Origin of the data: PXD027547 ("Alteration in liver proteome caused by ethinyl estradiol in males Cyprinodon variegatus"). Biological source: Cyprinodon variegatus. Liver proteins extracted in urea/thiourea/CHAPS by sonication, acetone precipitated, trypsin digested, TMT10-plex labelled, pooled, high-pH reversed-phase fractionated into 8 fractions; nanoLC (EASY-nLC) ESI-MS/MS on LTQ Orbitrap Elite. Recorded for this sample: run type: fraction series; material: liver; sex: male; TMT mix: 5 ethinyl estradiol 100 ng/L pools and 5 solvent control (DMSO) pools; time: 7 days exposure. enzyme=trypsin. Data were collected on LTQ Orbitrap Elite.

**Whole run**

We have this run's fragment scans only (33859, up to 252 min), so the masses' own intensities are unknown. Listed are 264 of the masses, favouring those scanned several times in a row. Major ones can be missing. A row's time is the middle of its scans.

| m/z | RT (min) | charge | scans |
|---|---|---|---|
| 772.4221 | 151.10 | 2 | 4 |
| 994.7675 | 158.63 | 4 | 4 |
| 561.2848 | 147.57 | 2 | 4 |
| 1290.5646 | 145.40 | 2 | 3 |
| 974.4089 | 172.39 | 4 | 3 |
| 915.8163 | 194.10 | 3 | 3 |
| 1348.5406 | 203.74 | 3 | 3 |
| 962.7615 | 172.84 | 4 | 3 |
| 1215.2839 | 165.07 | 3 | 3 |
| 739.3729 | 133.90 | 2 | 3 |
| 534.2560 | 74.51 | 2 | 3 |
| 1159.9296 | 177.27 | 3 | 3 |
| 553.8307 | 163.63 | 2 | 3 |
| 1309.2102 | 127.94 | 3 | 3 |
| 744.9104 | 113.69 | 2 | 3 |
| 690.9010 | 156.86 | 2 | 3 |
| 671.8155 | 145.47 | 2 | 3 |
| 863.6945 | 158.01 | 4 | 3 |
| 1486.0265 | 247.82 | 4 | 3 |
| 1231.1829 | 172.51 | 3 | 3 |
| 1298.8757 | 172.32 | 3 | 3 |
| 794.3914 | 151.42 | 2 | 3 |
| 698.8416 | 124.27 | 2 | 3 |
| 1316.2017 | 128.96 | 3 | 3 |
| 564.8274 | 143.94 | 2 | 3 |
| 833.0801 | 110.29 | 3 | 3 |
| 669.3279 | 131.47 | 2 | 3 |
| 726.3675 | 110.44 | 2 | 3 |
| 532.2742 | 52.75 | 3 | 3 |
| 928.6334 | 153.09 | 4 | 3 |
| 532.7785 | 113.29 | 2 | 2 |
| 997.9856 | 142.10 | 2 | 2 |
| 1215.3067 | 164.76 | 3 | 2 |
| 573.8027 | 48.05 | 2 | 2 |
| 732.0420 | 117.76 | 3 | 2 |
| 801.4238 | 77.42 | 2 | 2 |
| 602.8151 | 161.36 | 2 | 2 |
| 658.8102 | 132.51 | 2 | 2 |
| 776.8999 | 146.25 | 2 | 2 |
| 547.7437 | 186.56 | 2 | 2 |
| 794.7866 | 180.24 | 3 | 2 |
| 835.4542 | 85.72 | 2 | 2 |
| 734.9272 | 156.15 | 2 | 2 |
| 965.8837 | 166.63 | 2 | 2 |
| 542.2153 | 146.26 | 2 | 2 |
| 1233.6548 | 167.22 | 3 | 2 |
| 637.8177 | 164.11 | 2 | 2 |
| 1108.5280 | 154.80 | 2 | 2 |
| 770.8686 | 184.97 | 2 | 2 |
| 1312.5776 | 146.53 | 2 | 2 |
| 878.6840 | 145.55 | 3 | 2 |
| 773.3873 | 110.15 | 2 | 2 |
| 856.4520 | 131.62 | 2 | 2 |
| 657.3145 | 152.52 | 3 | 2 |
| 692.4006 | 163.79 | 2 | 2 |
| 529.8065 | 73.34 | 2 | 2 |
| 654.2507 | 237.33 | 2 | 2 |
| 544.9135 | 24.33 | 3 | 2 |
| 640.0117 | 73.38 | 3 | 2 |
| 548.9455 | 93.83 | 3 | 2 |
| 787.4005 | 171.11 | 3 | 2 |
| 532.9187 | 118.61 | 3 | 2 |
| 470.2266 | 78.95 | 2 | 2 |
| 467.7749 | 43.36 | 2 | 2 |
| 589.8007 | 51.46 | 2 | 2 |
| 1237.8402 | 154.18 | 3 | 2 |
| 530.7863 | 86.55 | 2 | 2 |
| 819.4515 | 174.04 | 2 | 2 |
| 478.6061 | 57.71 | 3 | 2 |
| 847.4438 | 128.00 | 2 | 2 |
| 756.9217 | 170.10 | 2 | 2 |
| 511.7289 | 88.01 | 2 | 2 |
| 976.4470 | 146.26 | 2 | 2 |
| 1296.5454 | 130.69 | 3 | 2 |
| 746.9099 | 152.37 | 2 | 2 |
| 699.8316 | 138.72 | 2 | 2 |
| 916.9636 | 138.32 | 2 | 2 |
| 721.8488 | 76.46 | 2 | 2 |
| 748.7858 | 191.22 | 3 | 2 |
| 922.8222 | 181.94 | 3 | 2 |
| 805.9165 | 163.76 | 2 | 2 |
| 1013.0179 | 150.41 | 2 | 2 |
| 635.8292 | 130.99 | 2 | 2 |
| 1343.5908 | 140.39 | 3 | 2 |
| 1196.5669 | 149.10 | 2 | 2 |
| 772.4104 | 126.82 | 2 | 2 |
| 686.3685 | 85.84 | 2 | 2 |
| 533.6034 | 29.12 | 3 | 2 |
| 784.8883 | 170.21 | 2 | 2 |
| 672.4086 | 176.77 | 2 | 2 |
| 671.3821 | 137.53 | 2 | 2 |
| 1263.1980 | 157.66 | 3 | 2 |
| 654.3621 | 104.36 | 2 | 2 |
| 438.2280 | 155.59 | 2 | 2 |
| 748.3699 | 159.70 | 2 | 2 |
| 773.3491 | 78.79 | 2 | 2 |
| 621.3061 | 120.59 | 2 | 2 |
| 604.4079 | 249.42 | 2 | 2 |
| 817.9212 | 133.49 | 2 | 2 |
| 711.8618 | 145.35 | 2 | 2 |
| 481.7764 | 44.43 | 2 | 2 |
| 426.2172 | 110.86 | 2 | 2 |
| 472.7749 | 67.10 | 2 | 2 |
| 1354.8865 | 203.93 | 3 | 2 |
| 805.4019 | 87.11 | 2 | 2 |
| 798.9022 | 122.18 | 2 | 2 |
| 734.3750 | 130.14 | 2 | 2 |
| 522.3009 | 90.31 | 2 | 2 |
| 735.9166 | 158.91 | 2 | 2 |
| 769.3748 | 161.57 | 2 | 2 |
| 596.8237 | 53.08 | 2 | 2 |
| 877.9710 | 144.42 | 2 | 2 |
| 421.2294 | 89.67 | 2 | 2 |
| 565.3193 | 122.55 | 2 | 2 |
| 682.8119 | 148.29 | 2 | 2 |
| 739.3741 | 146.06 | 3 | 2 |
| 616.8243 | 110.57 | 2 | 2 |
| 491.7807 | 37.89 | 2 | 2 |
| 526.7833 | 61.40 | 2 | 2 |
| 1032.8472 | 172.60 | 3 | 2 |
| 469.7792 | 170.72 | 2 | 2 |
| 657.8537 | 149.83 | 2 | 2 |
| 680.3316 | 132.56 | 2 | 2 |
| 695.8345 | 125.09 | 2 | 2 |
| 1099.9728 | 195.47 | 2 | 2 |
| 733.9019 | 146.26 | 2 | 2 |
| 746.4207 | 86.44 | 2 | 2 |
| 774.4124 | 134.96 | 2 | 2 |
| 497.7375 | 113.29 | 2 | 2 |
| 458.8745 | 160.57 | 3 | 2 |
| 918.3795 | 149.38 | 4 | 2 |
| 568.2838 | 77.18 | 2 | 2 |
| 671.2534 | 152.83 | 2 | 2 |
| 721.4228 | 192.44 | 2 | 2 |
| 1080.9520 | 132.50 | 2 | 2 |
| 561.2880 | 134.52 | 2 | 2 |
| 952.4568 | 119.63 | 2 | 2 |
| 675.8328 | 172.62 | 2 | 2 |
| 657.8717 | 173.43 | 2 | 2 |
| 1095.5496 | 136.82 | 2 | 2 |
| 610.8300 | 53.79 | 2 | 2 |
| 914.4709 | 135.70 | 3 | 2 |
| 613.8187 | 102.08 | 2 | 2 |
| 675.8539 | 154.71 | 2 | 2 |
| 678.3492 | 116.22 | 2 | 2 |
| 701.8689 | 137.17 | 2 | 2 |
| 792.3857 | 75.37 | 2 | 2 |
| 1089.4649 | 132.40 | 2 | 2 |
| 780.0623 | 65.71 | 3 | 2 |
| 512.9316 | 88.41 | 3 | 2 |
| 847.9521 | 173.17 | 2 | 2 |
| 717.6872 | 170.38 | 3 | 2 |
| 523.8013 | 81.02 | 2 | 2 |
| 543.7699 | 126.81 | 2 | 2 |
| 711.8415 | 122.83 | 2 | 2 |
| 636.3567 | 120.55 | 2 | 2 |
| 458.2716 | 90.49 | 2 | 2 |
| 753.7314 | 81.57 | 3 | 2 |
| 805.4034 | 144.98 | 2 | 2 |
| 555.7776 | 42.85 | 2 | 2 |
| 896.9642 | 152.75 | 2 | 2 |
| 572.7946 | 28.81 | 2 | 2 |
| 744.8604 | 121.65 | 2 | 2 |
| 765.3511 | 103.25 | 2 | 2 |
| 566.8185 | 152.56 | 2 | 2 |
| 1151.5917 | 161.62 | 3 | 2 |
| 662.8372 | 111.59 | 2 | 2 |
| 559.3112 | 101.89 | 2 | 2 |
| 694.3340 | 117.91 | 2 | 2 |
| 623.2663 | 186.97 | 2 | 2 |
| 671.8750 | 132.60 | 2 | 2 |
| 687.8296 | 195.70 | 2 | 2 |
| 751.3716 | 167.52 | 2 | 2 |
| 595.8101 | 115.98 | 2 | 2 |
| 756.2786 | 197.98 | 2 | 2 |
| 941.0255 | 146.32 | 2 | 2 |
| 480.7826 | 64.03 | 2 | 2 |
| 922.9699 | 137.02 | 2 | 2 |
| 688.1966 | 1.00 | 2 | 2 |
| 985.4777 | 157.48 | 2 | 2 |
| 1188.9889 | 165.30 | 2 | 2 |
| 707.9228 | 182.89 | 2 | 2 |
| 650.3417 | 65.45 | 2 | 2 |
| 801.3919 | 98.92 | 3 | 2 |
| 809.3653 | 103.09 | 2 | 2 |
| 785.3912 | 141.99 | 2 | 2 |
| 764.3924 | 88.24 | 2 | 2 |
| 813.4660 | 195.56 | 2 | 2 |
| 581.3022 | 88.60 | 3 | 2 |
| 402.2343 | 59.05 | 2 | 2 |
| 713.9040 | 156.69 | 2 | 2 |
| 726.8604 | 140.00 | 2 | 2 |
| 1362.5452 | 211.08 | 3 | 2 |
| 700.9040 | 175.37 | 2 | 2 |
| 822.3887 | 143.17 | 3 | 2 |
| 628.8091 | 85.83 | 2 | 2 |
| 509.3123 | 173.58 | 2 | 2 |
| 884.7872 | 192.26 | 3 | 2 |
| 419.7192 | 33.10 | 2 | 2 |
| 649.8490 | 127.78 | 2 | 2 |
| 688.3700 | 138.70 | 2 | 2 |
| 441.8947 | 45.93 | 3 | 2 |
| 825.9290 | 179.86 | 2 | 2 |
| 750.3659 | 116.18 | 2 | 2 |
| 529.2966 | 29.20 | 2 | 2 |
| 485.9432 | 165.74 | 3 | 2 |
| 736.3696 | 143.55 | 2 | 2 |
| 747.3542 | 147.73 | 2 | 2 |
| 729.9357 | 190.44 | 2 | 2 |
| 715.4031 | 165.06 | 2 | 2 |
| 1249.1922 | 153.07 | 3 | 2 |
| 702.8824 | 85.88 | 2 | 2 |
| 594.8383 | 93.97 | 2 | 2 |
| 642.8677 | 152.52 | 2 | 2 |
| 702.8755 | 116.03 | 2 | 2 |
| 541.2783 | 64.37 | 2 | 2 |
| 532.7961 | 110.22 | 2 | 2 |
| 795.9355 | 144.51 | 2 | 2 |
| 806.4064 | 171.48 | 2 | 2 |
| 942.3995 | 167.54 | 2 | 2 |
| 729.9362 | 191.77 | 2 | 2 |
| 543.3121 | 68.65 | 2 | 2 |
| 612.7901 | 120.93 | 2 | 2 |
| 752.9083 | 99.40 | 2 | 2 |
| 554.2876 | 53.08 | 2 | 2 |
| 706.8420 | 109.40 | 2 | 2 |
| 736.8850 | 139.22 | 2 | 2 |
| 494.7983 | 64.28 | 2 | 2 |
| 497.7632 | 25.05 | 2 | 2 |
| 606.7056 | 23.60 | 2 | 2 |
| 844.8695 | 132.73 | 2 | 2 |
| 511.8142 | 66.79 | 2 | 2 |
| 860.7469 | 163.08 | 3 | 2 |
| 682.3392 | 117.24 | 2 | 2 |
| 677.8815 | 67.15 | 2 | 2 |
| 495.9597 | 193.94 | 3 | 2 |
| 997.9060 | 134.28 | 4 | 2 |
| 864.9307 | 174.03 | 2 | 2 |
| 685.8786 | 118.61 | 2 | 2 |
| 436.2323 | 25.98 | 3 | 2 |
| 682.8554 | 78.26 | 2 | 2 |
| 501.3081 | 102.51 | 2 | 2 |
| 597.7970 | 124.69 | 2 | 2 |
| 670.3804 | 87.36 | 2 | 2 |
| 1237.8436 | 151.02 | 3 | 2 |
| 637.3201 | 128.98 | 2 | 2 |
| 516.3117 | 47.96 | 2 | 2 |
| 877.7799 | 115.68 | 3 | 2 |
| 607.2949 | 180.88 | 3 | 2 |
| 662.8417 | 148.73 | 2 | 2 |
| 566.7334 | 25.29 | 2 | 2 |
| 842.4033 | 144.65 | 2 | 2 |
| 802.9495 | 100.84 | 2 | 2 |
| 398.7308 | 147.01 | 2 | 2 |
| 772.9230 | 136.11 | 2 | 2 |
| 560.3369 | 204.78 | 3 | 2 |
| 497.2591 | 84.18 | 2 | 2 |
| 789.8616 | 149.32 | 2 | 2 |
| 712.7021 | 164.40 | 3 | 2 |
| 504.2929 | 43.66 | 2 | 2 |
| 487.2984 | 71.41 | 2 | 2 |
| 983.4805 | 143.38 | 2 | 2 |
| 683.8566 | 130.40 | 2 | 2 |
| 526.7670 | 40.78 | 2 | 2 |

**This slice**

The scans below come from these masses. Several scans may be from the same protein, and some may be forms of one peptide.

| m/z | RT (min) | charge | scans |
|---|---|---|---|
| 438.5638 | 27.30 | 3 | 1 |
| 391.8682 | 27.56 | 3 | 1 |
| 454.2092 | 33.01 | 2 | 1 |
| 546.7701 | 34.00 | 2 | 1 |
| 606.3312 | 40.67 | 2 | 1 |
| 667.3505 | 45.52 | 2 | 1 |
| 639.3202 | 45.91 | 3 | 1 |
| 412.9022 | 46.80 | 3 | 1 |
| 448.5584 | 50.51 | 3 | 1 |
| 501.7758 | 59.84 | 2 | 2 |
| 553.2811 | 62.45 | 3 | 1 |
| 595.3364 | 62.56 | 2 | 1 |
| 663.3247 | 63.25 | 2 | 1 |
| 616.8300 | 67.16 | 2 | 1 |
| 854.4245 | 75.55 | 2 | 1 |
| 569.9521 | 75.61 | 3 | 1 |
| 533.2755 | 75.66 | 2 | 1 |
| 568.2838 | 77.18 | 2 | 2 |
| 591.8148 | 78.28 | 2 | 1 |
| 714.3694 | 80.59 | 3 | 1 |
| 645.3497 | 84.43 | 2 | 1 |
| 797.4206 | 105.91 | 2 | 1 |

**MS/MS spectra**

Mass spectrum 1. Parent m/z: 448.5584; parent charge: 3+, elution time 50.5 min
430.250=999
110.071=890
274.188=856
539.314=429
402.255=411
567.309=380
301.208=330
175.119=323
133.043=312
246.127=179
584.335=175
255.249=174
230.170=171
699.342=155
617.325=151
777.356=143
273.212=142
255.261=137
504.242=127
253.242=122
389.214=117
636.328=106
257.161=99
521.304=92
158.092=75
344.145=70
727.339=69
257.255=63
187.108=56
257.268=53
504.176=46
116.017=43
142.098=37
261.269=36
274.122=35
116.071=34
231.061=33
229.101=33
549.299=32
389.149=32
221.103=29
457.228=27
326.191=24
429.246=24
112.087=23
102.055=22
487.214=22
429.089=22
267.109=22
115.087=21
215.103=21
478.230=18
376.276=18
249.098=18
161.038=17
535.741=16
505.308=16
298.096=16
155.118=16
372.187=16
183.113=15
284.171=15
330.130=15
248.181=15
Annotation: {"y(1) +R": 175.119, "y(2) +V": 274.188, "y(3) +D": 389.214, "y(4) +D": 504.242, "y(5) +L": 617.325, "y(6) +C(cam)": 777.356, "b(1) +(tmt)-A": 301.208, "b(2) +E": 430.250, "b(3) +H": 567.309, "b(4) +C(cam)": 727.339, "b(6)^2+ +LD": 478.230, "b(7)^2+ +D": 535.741, "y(1)-NH3": 158.092, "y(2)-NH3": 257.161, "y(3)-NH3": 372.187, "y(4)-NH3": 487.214, "b(3)-H2O": 549.299, "a(1)": 273.212, "a(2)": 402.255, "a(3)": 539.314, "a(4)": 699.342, "int(DV-CO)": 187.108, "int(DV)": 215.103, "int(DD)": 231.061, "int(C(cam)L-CO)": 246.127, "int(EH-H2O)": 249.098, "int(EH)": 267.109, "int(C(cam)L)": 274.122, "int(HC(cam))": 298.096, "int(DDV)": 330.130, "int(LDD)": 344.145, "int(C(cam)LD)": 389.149, "int(C(cam)LDD)": 504.176, "imm(E)": 102.055, "imm(H)": 110.071, "imm(R-NH3)": 112.087, "imm(C(cam))": 133.043, "tag ion": 230.170}
ID: (tmt)-AEHC(cam)LDDVR - secure

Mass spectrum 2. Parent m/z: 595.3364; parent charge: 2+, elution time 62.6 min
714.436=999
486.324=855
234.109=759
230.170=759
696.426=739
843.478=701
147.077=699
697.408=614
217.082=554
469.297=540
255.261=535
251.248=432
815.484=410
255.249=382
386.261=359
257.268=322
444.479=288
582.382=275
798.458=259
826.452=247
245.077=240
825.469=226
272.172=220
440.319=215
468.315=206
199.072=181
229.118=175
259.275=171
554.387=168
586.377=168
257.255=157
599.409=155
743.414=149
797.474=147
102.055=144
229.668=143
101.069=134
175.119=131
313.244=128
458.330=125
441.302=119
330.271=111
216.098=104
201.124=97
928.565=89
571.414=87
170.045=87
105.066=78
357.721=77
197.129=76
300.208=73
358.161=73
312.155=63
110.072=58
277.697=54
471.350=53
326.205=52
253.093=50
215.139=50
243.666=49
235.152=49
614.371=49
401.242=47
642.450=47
Annotation: {"y(1) +Q": 147.077, "y(2) +S": 234.109, "b(2) +QK(tmt)": 486.324, "b(3) +I": 599.409, "b(4) +D": 714.436, "b(4)^2+": 357.721, "b(5) +E": 843.478, "y(2)-H2O": 216.098, "y(2)-NH3": 217.082, "b(2)-H2O": 468.315, "b(2)-NH3": 469.297, "b(3)-NH3": 582.382, "b(4)-H2O": 696.426, "b(4)-NH3": 697.408, "b(5)-H2O": 825.469, "b(5)-NH3": 826.452, "a(1)": 101.069, "a(2)": 458.330, "a(3)": 571.414, "a(5)": 815.484, "int(IS)": 201.124, "int(ID)": 229.118, "int(DE)": 245.077, "int(IDE)": 358.161, "int(K(tmt)I)": 471.350, "int(K(tmt)ID)": 586.377, "imm(E)": 102.055, "tag ion": 230.170}
ID: QK(tmt)IDEISQ - secure

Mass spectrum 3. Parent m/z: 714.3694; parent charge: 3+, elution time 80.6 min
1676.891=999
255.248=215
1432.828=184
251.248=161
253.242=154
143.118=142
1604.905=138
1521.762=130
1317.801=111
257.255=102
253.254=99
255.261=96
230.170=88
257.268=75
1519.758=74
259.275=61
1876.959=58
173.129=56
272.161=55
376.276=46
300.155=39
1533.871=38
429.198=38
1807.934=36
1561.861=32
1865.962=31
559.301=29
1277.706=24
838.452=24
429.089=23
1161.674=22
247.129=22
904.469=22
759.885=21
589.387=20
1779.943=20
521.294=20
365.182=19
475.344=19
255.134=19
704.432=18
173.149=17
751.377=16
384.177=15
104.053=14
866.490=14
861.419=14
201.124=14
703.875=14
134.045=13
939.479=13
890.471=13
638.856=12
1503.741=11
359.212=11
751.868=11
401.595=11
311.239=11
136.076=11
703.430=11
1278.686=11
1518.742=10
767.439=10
Annotation: {"y(1) +D": 134.045, "y(2) +L": 247.129, "b(1) +(tmt)-E": 359.212, "b(5)": 1317.801, "b(6) +D": 1432.828, "b(7) +E": 1561.861, "b(8) +D": 1676.891, "b(9) +M": 1807.934, "b(9)^2+": 904.469, "b(10)-H2O": 1876.959, "b(10)-NH3^2+": 939.479, "a(7)": 1533.871, "a(9)": 1779.943, "imm(M)": 104.053, "tag ion": 230.170}
ID: (tmt)-EK(tmt)K(tmt)EDDEDMSLD - secure

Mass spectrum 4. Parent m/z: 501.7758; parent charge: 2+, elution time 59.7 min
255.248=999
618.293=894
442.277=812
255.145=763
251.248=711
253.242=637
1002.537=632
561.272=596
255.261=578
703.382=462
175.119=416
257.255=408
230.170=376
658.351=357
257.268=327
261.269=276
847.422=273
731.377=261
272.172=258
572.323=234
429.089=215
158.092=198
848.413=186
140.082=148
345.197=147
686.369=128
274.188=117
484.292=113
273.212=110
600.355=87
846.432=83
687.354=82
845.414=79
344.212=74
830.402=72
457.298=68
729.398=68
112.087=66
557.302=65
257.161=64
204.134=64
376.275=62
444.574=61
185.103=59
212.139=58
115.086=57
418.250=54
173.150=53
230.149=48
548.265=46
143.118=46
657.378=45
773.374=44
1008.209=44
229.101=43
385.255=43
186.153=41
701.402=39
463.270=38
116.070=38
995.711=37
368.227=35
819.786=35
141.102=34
Annotation: {"y(1) +R": 175.119, "y(2) +P": 272.172, "y(3) +L": 385.255, "y(4) +G": 442.277, "y(5) +D": 557.302, "y(6) +T": 658.351, "b(1) +(tmt)-D": 345.197, "b(3) +TD": 561.272, "b(4) +G": 618.293, "b(5) +L": 731.377, "y(1)-NH3": 158.092, "y(2)-NH3": 255.145, "y(3)-NH3": 368.227, "a(2)": 418.250, "a(5)": 703.382, "parent": 1002.537, "imm(R-NH3)": 112.087, "tag ion": 230.170}
ID: (tmt)-DTDGLPR - probable

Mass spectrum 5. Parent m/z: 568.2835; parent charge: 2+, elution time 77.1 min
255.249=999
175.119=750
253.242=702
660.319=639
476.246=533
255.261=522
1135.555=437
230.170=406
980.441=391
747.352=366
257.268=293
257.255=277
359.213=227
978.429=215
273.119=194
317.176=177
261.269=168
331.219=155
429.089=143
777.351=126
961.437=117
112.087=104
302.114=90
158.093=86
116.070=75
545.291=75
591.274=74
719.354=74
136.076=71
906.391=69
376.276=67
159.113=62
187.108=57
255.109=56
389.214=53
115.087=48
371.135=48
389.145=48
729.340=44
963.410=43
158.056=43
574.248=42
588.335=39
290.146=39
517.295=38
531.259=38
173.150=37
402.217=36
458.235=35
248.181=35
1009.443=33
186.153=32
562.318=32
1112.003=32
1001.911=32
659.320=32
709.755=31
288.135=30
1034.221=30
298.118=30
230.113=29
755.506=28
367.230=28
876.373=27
Annotation: {"y(1) +R": 175.119, "y(2) +D": 290.146, "y(3) +V": 389.214, "y(4) +S": 476.246, "y(5) +D": 591.274, "y(6) +W": 777.351, "b(1) +(tmt)-E": 359.213, "b(2) +W": 545.291, "b(3) +D": 660.319, "b(4) +S": 747.352, "y(1)-NH3": 158.093, "y(2)-NH3": 273.119, "y(4)-H2O": 458.235, "y(4)-NH3^2+": 230.113, "y(5)-NH3": 574.248, "b(4)-H2O": 729.340, "a(1)": 331.219, "a(2)": 517.295, "a(4)": 719.354, "parent": 1135.555, "int(WDS-H2O)": 371.135, "int(WDS)": 389.145, "imm(R-NH3)": 112.087, "tag ion": 230.170}
ID: (tmt)-EWDSVDR - secure

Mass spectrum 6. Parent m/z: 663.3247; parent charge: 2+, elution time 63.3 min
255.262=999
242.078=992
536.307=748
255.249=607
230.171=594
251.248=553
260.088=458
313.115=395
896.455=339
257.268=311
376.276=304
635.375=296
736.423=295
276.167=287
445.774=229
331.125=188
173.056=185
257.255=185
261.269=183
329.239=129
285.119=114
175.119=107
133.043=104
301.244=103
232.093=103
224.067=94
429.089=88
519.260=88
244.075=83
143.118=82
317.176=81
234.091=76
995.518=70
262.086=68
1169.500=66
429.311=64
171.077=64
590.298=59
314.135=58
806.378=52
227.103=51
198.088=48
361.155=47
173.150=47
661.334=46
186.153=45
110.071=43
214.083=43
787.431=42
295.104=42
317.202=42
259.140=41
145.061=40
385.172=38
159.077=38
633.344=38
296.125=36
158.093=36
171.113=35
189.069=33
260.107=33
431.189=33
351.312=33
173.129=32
Annotation: {"y(1) +K(tmt)": 376.276, "y(2) +C(cam)": 536.307, "y(3) +V": 635.375, "y(4) +T": 736.423, "y(5) +C(cam)": 896.455, "y(6) +V": 995.518, "b(2) +DG": 173.056, "b(3) +S": 260.088, "b(4) +A": 331.125, "b(3)-H2O": 242.078, "b(4)-H2O": 313.115, "a(2)": 145.061, "a(3)": 232.093, "int(AV-CO)": 143.118, "int(SA)": 159.077, "int(AV)": 171.113, "int(C(cam)T-CO)": 234.091, "int(C(cam)T-H2O)": 244.075, "int(VC(cam))": 260.107, "int(C(cam)T)": 262.086, "int(VC(cam)T)": 361.155, "imm(C(cam))": 133.043, "tag ion": 230.171}
ID: DGSAVC(cam)TVC(cam)K(tmt) - secure

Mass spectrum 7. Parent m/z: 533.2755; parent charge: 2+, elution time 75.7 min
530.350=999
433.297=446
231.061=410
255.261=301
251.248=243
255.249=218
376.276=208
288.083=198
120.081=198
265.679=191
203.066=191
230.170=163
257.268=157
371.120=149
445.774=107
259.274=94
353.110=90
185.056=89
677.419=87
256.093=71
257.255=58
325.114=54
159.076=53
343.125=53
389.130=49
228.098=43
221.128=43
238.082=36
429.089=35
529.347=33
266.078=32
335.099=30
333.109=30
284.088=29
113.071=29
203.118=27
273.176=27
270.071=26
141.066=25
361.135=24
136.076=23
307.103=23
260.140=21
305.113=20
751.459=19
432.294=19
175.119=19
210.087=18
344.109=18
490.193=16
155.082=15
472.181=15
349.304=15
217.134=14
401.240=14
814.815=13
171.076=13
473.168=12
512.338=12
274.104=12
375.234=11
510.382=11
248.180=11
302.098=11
Annotation: {"y(1) +K(tmt)": 376.276, "y(2) +G": 433.297, "y(3) +P": 530.350, "y(4) +F": 677.419, "b(2) +DD": 231.061, "b(3) +G": 288.083, "b(4) +T": 389.130, "y(3)-H2O": 512.338, "b(3)-H2O": 270.071, "b(4)-H2O": 371.120, "a(2)": 203.066, "a(4)": 361.135, "int(GT-H2O)": 141.066, "int(PG)": 155.082, "int(GT)": 159.076, "int(DGT-H2O)": 256.093, "int(DGT)": 274.104, "imm(F)": 120.081, "tag ion": 230.170}
ID: DDGTFPGK(tmt) - secure

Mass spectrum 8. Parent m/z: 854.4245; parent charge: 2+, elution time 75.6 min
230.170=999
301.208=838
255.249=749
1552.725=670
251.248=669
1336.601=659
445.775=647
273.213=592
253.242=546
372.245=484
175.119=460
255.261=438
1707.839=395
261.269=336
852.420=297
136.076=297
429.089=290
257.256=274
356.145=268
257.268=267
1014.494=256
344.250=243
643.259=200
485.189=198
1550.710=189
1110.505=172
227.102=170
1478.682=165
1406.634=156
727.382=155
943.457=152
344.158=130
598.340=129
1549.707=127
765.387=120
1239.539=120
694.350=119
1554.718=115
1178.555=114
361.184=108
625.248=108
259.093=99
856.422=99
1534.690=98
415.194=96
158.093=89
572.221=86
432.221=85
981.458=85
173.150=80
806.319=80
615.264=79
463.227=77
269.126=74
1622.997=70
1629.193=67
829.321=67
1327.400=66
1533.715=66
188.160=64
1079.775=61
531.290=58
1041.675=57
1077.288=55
Annotation: {"y(1) +R": 175.119, "y(3) +GE": 361.184, "y(4) +A": 432.221, "y(5) +V": 531.290, "y(6) +Y": 694.350, "y(7) +A": 765.387, "y(8) +S": 852.420, "y(9) +E": 981.458, "y(10) +E": 1110.505, "y(11) +E": 1239.539, "y(12) +P": 1336.601, "b(1) +(tmt)-A": 301.208, "b(2) +A": 372.245, "b(4) +PE": 598.340, "b(5) +E": 727.382, "b(6) +E": 856.422, "b(7) +S": 943.457, "b(8) +A": 1014.494, "b(13)": 1533.715, "y(1)-NH3": 158.093, "y(3)-NH3": 344.158, "y(4)-NH3": 415.194, "a(1)": 273.213, "a(2)": 344.250, "parent": 1707.839, "int(PEE)": 356.145, "int(PEEE)": 485.189, "int(PEEES)": 572.221, "int(PEEESA)": 643.259, "imm(Y)": 136.076, "tag ion": 230.170}
ID: (tmt)-AAPEEESAYVAGER - secure

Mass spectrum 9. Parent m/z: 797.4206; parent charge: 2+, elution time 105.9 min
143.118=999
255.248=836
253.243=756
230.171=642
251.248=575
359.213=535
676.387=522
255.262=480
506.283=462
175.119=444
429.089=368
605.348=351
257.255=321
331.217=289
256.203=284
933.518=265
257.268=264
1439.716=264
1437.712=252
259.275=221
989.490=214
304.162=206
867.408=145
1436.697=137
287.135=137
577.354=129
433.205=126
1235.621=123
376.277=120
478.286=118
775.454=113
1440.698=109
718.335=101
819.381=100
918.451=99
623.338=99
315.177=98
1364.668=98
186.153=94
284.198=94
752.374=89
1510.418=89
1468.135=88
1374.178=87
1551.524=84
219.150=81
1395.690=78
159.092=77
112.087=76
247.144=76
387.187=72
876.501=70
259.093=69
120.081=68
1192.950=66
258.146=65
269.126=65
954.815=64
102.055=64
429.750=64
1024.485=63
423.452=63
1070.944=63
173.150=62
Annotation: {"y(1) +R": 175.119, "y(2) +E": 304.162, "y(3) +E": 433.205, "y(6) +GVE": 718.335, "y(7) +T": 819.381, "y(8) +V": 918.451, "y(9) +A": 989.490, "y(11) +FV": 1235.621, "b(1) +(tmt)-E": 359.213, "b(2) +F": 506.283, "b(3) +V": 605.348, "b(4) +A": 676.387, "b(5) +V": 775.454, "b(6) +T": 876.501, "b(7) +G": 933.518, "y(2)-NH3": 287.135, "a(1)": 331.217, "a(2)": 478.286, "a(3)": 577.354, "int(VTG)": 258.146, "int(TGVE)": 387.187, "imm(E)": 102.055, "imm(R-NH3)": 112.087, "imm(F)": 120.081, "tag ion": 230.171}
ID: (tmt)-EFVAVTGVEEER - secure

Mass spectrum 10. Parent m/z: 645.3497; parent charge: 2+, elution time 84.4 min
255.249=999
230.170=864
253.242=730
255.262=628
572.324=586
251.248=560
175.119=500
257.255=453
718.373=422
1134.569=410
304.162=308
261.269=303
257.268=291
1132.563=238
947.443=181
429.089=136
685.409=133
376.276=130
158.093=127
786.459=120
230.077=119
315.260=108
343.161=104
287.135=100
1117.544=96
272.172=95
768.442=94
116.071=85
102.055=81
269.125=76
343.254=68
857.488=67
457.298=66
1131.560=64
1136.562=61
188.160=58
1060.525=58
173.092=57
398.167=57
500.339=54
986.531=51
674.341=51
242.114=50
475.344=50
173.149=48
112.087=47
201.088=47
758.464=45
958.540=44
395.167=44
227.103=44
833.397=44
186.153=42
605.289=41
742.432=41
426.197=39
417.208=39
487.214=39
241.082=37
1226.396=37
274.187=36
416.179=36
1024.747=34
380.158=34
Annotation: {"y(1) +R": 175.119, "y(2) +E": 304.162, "y(5) +TAE": 605.289, "y(6) +L": 718.373, "y(7) +D": 833.397, "y(7)^2+": 417.208, "y(8) +N": 947.443, "b(1) +(tmt)-I": 343.254, "b(2) +N": 457.298, "b(3) +D": 572.324, "b(4) +L": 685.409, "b(5) +T": 786.459, "b(6) +A": 857.488, "b(7) +E": 986.531, "y(1)-NH3": 158.093, "y(2)-NH3": 287.135, "y(3)-NH3": 416.179, "y(4)-NH3": 487.214, "b(5)-H2O": 768.442, "a(1)": 315.260, "a(5)": 758.464, "a(7)": 958.540, "int(NDL)": 343.161, "imm(E)": 102.055, "imm(R-NH3)": 112.087, "tag ion": 230.170}
ID: (tmt)-INDLTAEER - secure

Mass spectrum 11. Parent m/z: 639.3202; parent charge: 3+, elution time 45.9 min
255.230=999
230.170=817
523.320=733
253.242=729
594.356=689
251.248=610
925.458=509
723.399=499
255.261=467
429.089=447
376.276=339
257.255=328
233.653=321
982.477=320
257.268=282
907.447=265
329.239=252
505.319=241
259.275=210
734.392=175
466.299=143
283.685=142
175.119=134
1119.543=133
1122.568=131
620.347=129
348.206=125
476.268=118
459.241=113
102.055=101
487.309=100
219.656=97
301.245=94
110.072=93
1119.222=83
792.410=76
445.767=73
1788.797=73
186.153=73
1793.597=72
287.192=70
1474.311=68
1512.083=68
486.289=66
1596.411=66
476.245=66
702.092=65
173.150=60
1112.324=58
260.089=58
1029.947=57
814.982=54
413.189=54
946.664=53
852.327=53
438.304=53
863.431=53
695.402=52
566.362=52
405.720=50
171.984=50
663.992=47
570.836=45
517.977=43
Annotation: {"y(1) +K(tmt)": 376.276, "y(2) +E": 505.319, "y(3) +D": 620.347, "y(4) +N": 734.392, "y(5) +E": 863.431, "b(1) +(tmt)-V": 329.239, "b(2) +H": 466.299, "b(2)^2+": 233.653, "b(3) +G": 523.320, "b(4) +A": 594.356, "b(5) +E": 723.399, "b(6)^2+ +S": 405.720, "b(7) +N(deam)": 925.458, "b(8) +G": 982.477, "y(2)-H2O": 487.309, "b(7)-H2O": 907.447, "a(1)": 301.245, "a(2)": 438.304, "a(4)": 566.362, "a(5)": 695.402, "int(SN(deam)G)": 260.089, "imm(E)": 102.055, "imm(H)": 110.072, "tag ion": 230.170}
ID: (tmt)-VHGAESN(deam)GAENDEK(tmt) - probable

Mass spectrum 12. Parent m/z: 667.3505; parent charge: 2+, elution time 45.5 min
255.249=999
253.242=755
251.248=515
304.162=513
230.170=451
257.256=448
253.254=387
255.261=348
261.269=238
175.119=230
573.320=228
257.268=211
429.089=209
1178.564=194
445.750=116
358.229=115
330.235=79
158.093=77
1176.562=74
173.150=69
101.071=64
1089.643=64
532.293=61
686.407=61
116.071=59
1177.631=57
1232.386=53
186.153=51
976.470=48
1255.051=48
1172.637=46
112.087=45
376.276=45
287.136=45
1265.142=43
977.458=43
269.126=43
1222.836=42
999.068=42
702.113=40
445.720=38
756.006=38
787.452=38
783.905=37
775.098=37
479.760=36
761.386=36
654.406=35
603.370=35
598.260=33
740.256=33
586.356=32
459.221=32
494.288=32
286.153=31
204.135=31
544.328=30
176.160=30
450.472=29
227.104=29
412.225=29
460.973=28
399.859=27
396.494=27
Annotation: {"y(1) +R": 175.119, "y(2) +E": 304.162, "y(6)": 761.386, "y(8) +SQ": 976.470, "b(1) +(tmt)-Q": 358.229, "b(3) +SQ": 573.320, "b(4) +L": 686.407, "b(5) +T": 787.452, "y(1)-NH3": 158.093, "y(2)-H2O": 286.153, "y(2)-NH3": 287.136, "a(1)": 330.235, "imm(Q)": 101.071, "imm(R-NH3)": 112.087, "tag ion": 230.170}
ID: (tmt)-QSQLTQDER - favoured

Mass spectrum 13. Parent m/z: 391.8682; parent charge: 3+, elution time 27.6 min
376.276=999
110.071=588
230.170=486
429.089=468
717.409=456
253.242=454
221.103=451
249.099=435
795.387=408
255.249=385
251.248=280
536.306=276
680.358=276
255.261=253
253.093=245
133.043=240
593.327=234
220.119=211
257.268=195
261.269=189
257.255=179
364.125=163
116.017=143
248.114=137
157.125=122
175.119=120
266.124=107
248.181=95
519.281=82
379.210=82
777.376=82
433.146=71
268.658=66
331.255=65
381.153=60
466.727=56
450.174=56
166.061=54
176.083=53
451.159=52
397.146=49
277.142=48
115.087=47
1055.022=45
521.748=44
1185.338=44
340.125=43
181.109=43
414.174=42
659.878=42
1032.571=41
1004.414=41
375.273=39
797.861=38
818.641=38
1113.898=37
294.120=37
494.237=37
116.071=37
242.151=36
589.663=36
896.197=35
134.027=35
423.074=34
Annotation: {"y(1) +K(tmt)": 376.276, "y(2) +C(cam)": 536.306, "y(2)^2+": 268.658, "y(3) +G": 593.327, "y(4) +S": 680.358, "y(5) +D": 795.387, "y(6)^2+ +H": 466.727, "b(2) +IQ": 242.151, "b(3) +H": 379.210, "b(4) +D": 494.237, "y(2)-NH3": 519.281, "y(5)-H2O": 777.376, "y(7)-H2O^2+": 521.748, "int(HDS)": 340.125, "int(QHD)": 381.153, "int(HDSG)": 397.146, "imm(H)": 110.071, "imm(C(cam))": 133.043, "tag ion": 230.170}
ID: IQHDSGC(cam)K(tmt) - secure

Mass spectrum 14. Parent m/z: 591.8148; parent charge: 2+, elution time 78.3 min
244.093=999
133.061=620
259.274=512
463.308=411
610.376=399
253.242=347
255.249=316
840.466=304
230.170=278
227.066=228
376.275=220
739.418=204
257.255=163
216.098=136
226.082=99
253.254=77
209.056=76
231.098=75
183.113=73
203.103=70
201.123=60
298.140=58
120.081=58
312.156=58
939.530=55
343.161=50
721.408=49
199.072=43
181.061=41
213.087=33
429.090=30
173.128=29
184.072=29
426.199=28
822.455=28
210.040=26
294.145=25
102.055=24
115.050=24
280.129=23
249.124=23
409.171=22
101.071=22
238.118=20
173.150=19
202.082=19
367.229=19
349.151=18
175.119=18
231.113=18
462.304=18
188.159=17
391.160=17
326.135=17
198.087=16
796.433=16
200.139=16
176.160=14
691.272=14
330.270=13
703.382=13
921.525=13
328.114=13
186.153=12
Annotation: {"y(1) +K(tmt)": 376.275, "y(2) +S": 463.308, "y(3) +F": 610.376, "y(4) +E": 739.418, "y(5) +T": 840.466, "y(6) +V": 939.530, "b(2) +DQ": 244.093, "b(3) +V": 343.161, "y(4)-H2O": 721.408, "y(5)-H2O": 822.455, "y(6)-H2O": 921.525, "b(2)-H2O": 226.082, "b(2)-NH3": 227.066, "b(3)-NH3": 326.135, "b(4)-H2O": 426.199, "a(2)": 216.098, "int(VT-CO)": 173.128, "int(VT-H2O)": 183.113, "int(VT)": 201.123, "int(TE-CO)": 203.103, "int(TE-H2O)": 213.087, "int(TE)": 231.098, "imm(Q)": 101.071, "imm(E)": 102.055, "imm(F)": 120.081, "tag ion": 230.170}
ID: DQVTEFSK(tmt) - secure

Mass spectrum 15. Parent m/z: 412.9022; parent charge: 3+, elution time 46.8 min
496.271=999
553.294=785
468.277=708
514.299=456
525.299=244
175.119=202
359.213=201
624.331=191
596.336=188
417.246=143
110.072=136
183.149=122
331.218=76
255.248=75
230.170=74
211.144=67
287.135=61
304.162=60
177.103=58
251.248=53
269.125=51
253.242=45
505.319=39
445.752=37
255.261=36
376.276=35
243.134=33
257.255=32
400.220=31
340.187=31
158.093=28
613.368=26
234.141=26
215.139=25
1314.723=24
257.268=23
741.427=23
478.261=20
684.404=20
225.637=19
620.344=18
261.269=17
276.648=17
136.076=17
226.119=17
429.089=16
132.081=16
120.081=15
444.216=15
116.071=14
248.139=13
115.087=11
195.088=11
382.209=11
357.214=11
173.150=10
Annotation: {"y(1) +R": 175.119, "y(2) +E": 304.162, "y(3) +L": 417.246, "y(4) +P": 514.299, "y(5) +V": 613.368, "y(6) +A": 684.404, "y(7) +G": 741.427, "b(1) +(tmt)-E": 359.213, "b(2) +H": 496.271, "b(3) +G": 553.294, "b(4) +A": 624.331, "y(1)-NH3": 158.093, "y(2)-NH3": 287.135, "y(3)-NH3": 400.220, "y(5)-NH3": 596.336, "b(2)-H2O": 478.261, "a(1)": 331.218, "a(2)": 468.277, "a(3)": 525.299, "int(PL-CO)": 183.149, "int(HG)": 195.088, "int(PL)": 211.144, "int(LE-CO)": 215.139, "int(LE)": 243.134, "int(PLE)": 340.187, "imm(H)": 110.072, "tag ion": 230.170}
ID: (tmt)-EHGAVPLER - secure

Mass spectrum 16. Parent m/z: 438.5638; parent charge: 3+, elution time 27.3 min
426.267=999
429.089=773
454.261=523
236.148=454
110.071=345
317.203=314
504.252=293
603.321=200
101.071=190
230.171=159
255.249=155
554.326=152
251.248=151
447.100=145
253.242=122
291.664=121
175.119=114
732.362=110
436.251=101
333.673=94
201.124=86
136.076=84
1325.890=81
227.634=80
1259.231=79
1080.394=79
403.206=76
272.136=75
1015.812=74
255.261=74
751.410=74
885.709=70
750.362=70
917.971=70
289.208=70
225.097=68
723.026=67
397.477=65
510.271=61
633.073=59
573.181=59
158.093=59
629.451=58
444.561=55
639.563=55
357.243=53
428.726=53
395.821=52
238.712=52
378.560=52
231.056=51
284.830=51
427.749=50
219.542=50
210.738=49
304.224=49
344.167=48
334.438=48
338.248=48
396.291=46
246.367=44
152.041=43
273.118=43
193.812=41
Annotation: {"y(1) +R": 175.119, "y(3) +NN": 403.206, "y(4) +T": 504.252, "y(5) +V": 603.321, "y(6) +E": 732.362, "b(1) +(tmt)-S": 317.203, "b(2) +H": 454.261, "b(2)^2+": 227.634, "b(3)^2+ +Q": 291.664, "y(1)-NH3": 158.093, "y(2)-NH3": 272.136, "b(2)-H2O": 436.251, "a(1)": 289.208, "a(2)": 426.267, "a(3)": 554.326, "int(VT)": 201.124, "imm(Q)": 101.071, "imm(H)": 110.071, "tag ion": 230.171}
ID: (tmt)-SHQEVTNNR - secure

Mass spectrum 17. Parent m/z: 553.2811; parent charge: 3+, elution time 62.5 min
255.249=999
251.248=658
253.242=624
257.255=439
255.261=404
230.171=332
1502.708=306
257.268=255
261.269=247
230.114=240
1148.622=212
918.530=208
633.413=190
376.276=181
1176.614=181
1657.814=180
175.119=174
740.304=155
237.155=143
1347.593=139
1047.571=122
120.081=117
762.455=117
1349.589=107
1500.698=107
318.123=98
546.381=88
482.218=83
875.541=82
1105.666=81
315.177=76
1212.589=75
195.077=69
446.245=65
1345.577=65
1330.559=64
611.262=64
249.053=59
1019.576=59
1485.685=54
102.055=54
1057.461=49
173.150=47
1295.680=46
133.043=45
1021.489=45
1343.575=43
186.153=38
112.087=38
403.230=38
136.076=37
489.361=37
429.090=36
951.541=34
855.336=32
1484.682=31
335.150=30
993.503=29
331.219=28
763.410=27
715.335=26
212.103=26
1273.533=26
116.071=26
Annotation: {"y(1) +R": 175.119, "y(2) +C(cam)": 335.150, "y(3) +F": 482.218, "y(4) +E": 611.262, "y(5) +E": 740.304, "y(6) +D": 855.336, "y(7) +K(tmt)": 1212.589, "b(1) +(tmt)-T": 331.219, "b(2) +D": 446.245, "b(4) +K(tmt)D": 918.530, "b(5) +E": 1047.571, "b(6) +E": 1176.614, "y(2)-NH3": 318.123, "a(5)": 1019.576, "a(6)": 1148.622, "imm(E)": 102.055, "imm(R-NH3)": 112.087, "imm(F)": 120.081, "imm(C(cam))": 133.043, "tag ion": 230.171}
ID: (tmt)-TDK(tmt)DEEFC(cam)R - secure

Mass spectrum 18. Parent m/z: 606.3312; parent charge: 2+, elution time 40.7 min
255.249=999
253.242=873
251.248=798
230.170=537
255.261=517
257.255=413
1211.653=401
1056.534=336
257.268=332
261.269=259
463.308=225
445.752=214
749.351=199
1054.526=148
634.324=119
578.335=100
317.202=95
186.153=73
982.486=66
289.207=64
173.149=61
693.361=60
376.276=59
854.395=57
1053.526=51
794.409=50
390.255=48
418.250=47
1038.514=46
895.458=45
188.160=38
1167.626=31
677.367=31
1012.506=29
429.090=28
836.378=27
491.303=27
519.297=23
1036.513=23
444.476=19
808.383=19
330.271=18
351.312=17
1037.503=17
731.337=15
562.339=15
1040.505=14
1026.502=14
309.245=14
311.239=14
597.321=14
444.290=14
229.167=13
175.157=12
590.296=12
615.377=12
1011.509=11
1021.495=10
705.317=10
Annotation: {"y(1) +K(tmt)": 376.276, "y(2) +S": 463.308, "y(3) +D": 578.335, "y(4) +D": 693.361, "y(5) +T": 794.409, "y(6) +T": 895.458, "b(1) +(tmt)-S": 317.202, "b(2) +T": 418.250, "b(3) +T": 519.297, "b(4) +D": 634.324, "b(5) +D": 749.351, "b(6) +S": 836.378, "b(5)-H2O": 731.337, "a(1)": 289.207, "a(2)": 390.255, "a(3)": 491.303, "a(6)": 808.383, "parent-H2O^2+": 597.321, "parent": 1211.653, "tag ion": 230.170}
ID: (tmt)-STTDDSK(tmt) - secure

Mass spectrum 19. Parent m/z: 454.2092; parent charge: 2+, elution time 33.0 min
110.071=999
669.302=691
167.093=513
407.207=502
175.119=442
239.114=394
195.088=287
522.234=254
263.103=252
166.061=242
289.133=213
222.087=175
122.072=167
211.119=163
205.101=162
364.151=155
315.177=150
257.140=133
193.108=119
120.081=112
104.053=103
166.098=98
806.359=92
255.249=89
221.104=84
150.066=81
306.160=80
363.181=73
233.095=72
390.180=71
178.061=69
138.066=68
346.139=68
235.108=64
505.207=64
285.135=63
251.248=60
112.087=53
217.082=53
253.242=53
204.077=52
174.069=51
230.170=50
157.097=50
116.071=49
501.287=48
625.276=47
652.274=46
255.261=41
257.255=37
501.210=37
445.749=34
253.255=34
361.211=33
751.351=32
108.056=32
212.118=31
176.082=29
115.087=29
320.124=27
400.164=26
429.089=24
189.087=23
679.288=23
Annotation: {"y(1) +R": 175.119, "y(2) +M": 306.160, "y(3) +T": 407.207, "y(4) +D": 522.234, "y(5) +F": 669.302, "y(6) +H": 806.359, "b(2) +TH": 239.114, "b(4) +FD": 501.210, "y(2)-NH3": 289.133, "y(3)-NH3": 390.180, "y(4)-NH3": 505.207, "y(5)-NH3": 652.274, "b(2)-H2O": 221.104, "a(2)": 211.119, "int(DT-CO)": 189.087, "int(TM-CO)": 205.101, "int(DT)": 217.082, "int(TM)": 233.095, "int(FD-CO)": 235.108, "int(HF-CO)": 257.140, "int(FD)": 263.103, "int(HF)": 285.135, "int(FDT-H2O)": 346.139, "int(FDT)": 364.151, "int(HFD)": 400.164, "imm(M)": 104.053, "imm(H)": 110.071, "imm(R-NH3)": 112.087, "imm(F)": 120.081}
ID: THFDTMR - secure

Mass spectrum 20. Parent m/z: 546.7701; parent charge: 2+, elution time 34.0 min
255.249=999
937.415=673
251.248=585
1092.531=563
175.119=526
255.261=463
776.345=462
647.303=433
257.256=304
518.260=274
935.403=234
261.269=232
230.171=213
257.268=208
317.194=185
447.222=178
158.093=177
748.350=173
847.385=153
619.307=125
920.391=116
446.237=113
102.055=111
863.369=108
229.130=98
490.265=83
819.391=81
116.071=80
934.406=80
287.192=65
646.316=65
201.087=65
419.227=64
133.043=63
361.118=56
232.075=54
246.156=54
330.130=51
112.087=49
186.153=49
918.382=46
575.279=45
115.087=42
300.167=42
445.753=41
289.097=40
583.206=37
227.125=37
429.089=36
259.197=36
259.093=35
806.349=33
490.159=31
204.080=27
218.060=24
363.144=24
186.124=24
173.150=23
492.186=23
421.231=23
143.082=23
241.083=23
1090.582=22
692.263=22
Annotation: {"y(1) +R": 175.119, "y(2) +A": 246.156, "y(3) +A": 317.194, "y(4) +E": 446.237, "y(5) +E": 575.279, "y(6) +A": 646.316, "y(7) +C(cam)": 806.349, "b(1) +(tmt)-G": 287.192, "b(2) +C(cam)": 447.222, "b(3) +A": 518.260, "b(4) +E": 647.303, "b(5) +E": 776.345, "b(6) +A": 847.385, "y(1)-NH3": 158.093, "y(2)-NH3": 229.130, "y(3)-NH3": 300.167, "a(1)": 259.197, "a(2)": 419.227, "a(3)": 490.265, "a(4)": 619.307, "a(5)": 748.350, "a(6)": 819.391, "parent": 1092.531, "int(AEE)": 330.130, "int(C(cam)AE)": 361.118, "int(C(cam)AEE)": 490.159, "imm(E)": 102.055, "imm(R-NH3)": 112.087, "imm(C(cam))": 133.043, "tag ion": 230.171}
ID: (tmt)-GC(cam)AEEAAR - secure

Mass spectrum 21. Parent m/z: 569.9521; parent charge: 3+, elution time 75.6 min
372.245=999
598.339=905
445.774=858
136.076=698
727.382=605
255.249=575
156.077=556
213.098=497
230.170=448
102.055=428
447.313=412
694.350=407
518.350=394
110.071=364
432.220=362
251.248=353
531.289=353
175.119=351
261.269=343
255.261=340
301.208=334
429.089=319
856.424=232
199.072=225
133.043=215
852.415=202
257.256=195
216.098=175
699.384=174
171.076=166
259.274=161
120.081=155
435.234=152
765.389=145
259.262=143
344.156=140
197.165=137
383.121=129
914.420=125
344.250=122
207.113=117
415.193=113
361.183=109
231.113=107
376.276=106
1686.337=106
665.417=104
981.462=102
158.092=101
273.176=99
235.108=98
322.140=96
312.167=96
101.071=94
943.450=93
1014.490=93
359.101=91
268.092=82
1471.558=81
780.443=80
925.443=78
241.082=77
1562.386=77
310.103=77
Same neutral mass as scan 8, in a different charge state and at about the same time. Shared peaks include that scan's y(1), y(3), y(4), y(5), y(6), y(7), y(8) and y(9).
Annotation: {"y(1) +R": 175.119, "y(3) +GE": 361.183, "y(4) +A": 432.220, "y(5) +V": 531.289, "y(6) +Y": 694.350, "y(7) +A": 765.389, "y(8) +S": 852.415, "y(9) +E": 981.462, "b(1) +(tmt)-A": 301.208, "b(2) +A": 372.245, "b(4) +PE": 598.339, "b(5) +E": 727.382, "b(6) +E": 856.424, "b(7) +S": 943.450, "b(8) +A": 1014.490, "y(1)-NH3": 158.092, "y(3)-NH3": 344.156, "y(4)-NH3": 415.193, "b(7)-H2O": 925.443, "a(2)": 344.250, "a(5)": 699.384, "int(AY-CO)": 207.113, "int(AY)": 235.108, "int(SAY)": 322.140, "imm(E)": 102.055, "imm(Y)": 136.076, "tag ion": 230.170}
ID: (tmt)-AAPEEESAYVAGER - secure

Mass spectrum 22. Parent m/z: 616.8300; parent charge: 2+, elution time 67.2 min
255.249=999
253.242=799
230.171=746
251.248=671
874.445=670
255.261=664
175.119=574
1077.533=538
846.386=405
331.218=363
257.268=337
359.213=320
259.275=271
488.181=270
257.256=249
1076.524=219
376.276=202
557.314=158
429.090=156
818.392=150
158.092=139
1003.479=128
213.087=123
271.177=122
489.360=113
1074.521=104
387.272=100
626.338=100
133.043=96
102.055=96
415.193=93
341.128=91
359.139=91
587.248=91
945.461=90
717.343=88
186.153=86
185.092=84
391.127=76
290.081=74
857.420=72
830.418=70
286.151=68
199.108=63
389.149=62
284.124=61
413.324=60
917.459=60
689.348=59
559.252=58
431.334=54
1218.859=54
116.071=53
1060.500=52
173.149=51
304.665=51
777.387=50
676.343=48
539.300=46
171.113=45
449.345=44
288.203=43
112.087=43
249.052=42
Annotation: {"y(1) +R": 175.119, "y(2) +I": 288.203, "y(3) +V": 387.272, "y(5) +C(cam)E": 676.343, "y(6) +T": 777.387, "y(7) +P": 874.445, "b(1) +(tmt)-E": 359.213, "b(3) +PT": 557.314, "b(4) +C(cam)": 717.343, "b(5) +E": 846.386, "b(6) +V": 945.461, "y(1)-NH3": 158.092, "y(2)-NH3": 271.177, "y(7)-NH3": 857.420, "b(3)-H2O": 539.300, "a(1)": 331.218, "a(4)": 689.348, "a(5)": 818.392, "a(6)": 917.459, "int(PTC(cam)-H2O)": 341.128, "int(PTC(cam))": 359.139, "int(C(cam)EV)": 389.149, "int(TC(cam)E)": 391.127, "int(PTC(cam)E)": 488.181, "int(PTC(cam)EV)": 587.248, "imm(E)": 102.055, "imm(R-NH3)": 112.087, "imm(C(cam))": 133.043, "tag ion": 230.171}
ID: (tmt)-EPTC(cam)EVIR - probable

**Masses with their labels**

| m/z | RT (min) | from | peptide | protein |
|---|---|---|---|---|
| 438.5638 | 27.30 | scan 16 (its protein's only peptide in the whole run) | (tmt)-SHQEVTNNR | WASH complex subunit 5 (A0A3Q2DFL5) (rests on one peptide) |
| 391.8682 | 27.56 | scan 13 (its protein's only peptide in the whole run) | IQHDSGC(cam)K(tmt) | KH-type splicing regulatory protein (A0A3Q2FD77) (rests on one peptide) |
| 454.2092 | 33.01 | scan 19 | THFDTMR | Apolipoprotein C-I (A0A3Q2ECG4) |
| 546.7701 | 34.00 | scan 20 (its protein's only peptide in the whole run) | (tmt)-GC(cam)AEEAAR | D-amino-acid oxidase (A0A3Q2DJQ6) (rests on one peptide) |
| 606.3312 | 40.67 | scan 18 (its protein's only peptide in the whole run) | (tmt)-STTDDSK(tmt) | Uncharacterized protein (A0A3Q2D0R8) (rests on one peptide) |
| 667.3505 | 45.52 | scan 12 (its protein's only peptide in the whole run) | (tmt)-QSQLTQDER (uncertain) | Ubiquitin conjugation factor E4 B (A0A3Q2D7C4), if the peptide is right (rests on one peptide) |
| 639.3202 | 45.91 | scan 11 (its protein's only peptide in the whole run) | (tmt)-VHGAESN(deam)GAENDEK(tmt) | Eukaryotic peptide chain release factor subunit 1 (A0A3Q2E1M5) (rests on one peptide) |
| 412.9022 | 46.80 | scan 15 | (tmt)-EHGAVPLER | NSFL1 cofactor p47 (A0A3Q2E0T4) |
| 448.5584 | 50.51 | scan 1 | (tmt)-AEHC(cam)LDDVR | Coronin, actin binding protein, 1B (A0A3Q2FYQ0) |
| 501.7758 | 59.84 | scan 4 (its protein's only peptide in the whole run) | (tmt)-DTDGLPR | alpha-mannosidase (A0A3Q2GKK0) (rests on one peptide) |
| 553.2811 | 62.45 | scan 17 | (tmt)-TDK(tmt)DEEFC(cam)R | ADRM1 26S proteasome ubiquitin receptor (A0A3Q2GPL3) |
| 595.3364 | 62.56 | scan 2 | QK(tmt)IDEISQ | Apolipoprotein C-I (A0A3Q2ECG4) |
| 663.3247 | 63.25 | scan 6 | DGSAVC(cam)TVC(cam)K(tmt) | Coronin, actin binding protein, 1B (A0A3Q2FYQ0) |
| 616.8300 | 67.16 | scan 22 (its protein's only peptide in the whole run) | (tmt)-EPTC(cam)EVIR | Sushi domain-containing protein (A0A3Q2D168) (rests on one peptide) |
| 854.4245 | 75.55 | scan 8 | (tmt)-AAPEEESAYVAGER | NSFL1 cofactor p47 (A0A3Q2E0T4) |
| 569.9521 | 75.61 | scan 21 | (tmt)-AAPEEESAYVAGER | NSFL1 cofactor p47 (A0A3Q2E0T4) |
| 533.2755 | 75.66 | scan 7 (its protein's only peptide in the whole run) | DDGTFPGK(tmt) | Cytochrome c oxidase subunit (A0A3Q2DLF7) (rests on one peptide) |
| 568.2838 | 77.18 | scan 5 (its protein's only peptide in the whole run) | (tmt)-EWDSVDR | Calpain-1 catalytic subunit (A0A3Q2DRA6) (rests on one peptide) |
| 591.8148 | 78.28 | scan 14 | DQVTEFSK(tmt) | Apolipoprotein C-I (A0A3Q2ECG4) |
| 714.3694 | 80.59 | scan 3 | (tmt)-EK(tmt)K(tmt)EDDEDMSLD | ADRM1 26S proteasome ubiquitin receptor (A0A3Q2GPL3) |
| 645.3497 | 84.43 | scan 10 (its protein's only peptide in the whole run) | (tmt)-INDLTAEER | Galactose-1-phosphate uridylyltransferase (A0A3Q2C9X1) (rests on one peptide) |
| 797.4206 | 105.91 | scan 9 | (tmt)-EFVAVTGVEEER | NSFL1 cofactor p47 (A0A3Q2E0T4) |

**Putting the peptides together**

- Scans 1 and 6: 2 peptides of Coronin, actin binding protein, 1B (A0A3Q2FYQ0). These scans cover residues 23-31 and 171-180 of its 472 residues.
- Scans 2, 14 and 19: 3 peptides of Apolipoprotein C-I (A0A3Q2ECG4). These scans cover residues 34-41, 49-55 and 76-83 of its 83 residues.
- Scans 3 and 17: 2 peptides of ADRM1 26S proteasome ubiquitin receptor (A0A3Q2GPL3). These scans cover residues 113-121 and 405-416 of its 416 residues.
- Scans 8, 9, 15 and 21: 3 peptides of NSFL1 cofactor p47 (A0A3Q2E0T4). These scans cover residues 10-21, 128-136 and 159-172 of its 343 residues.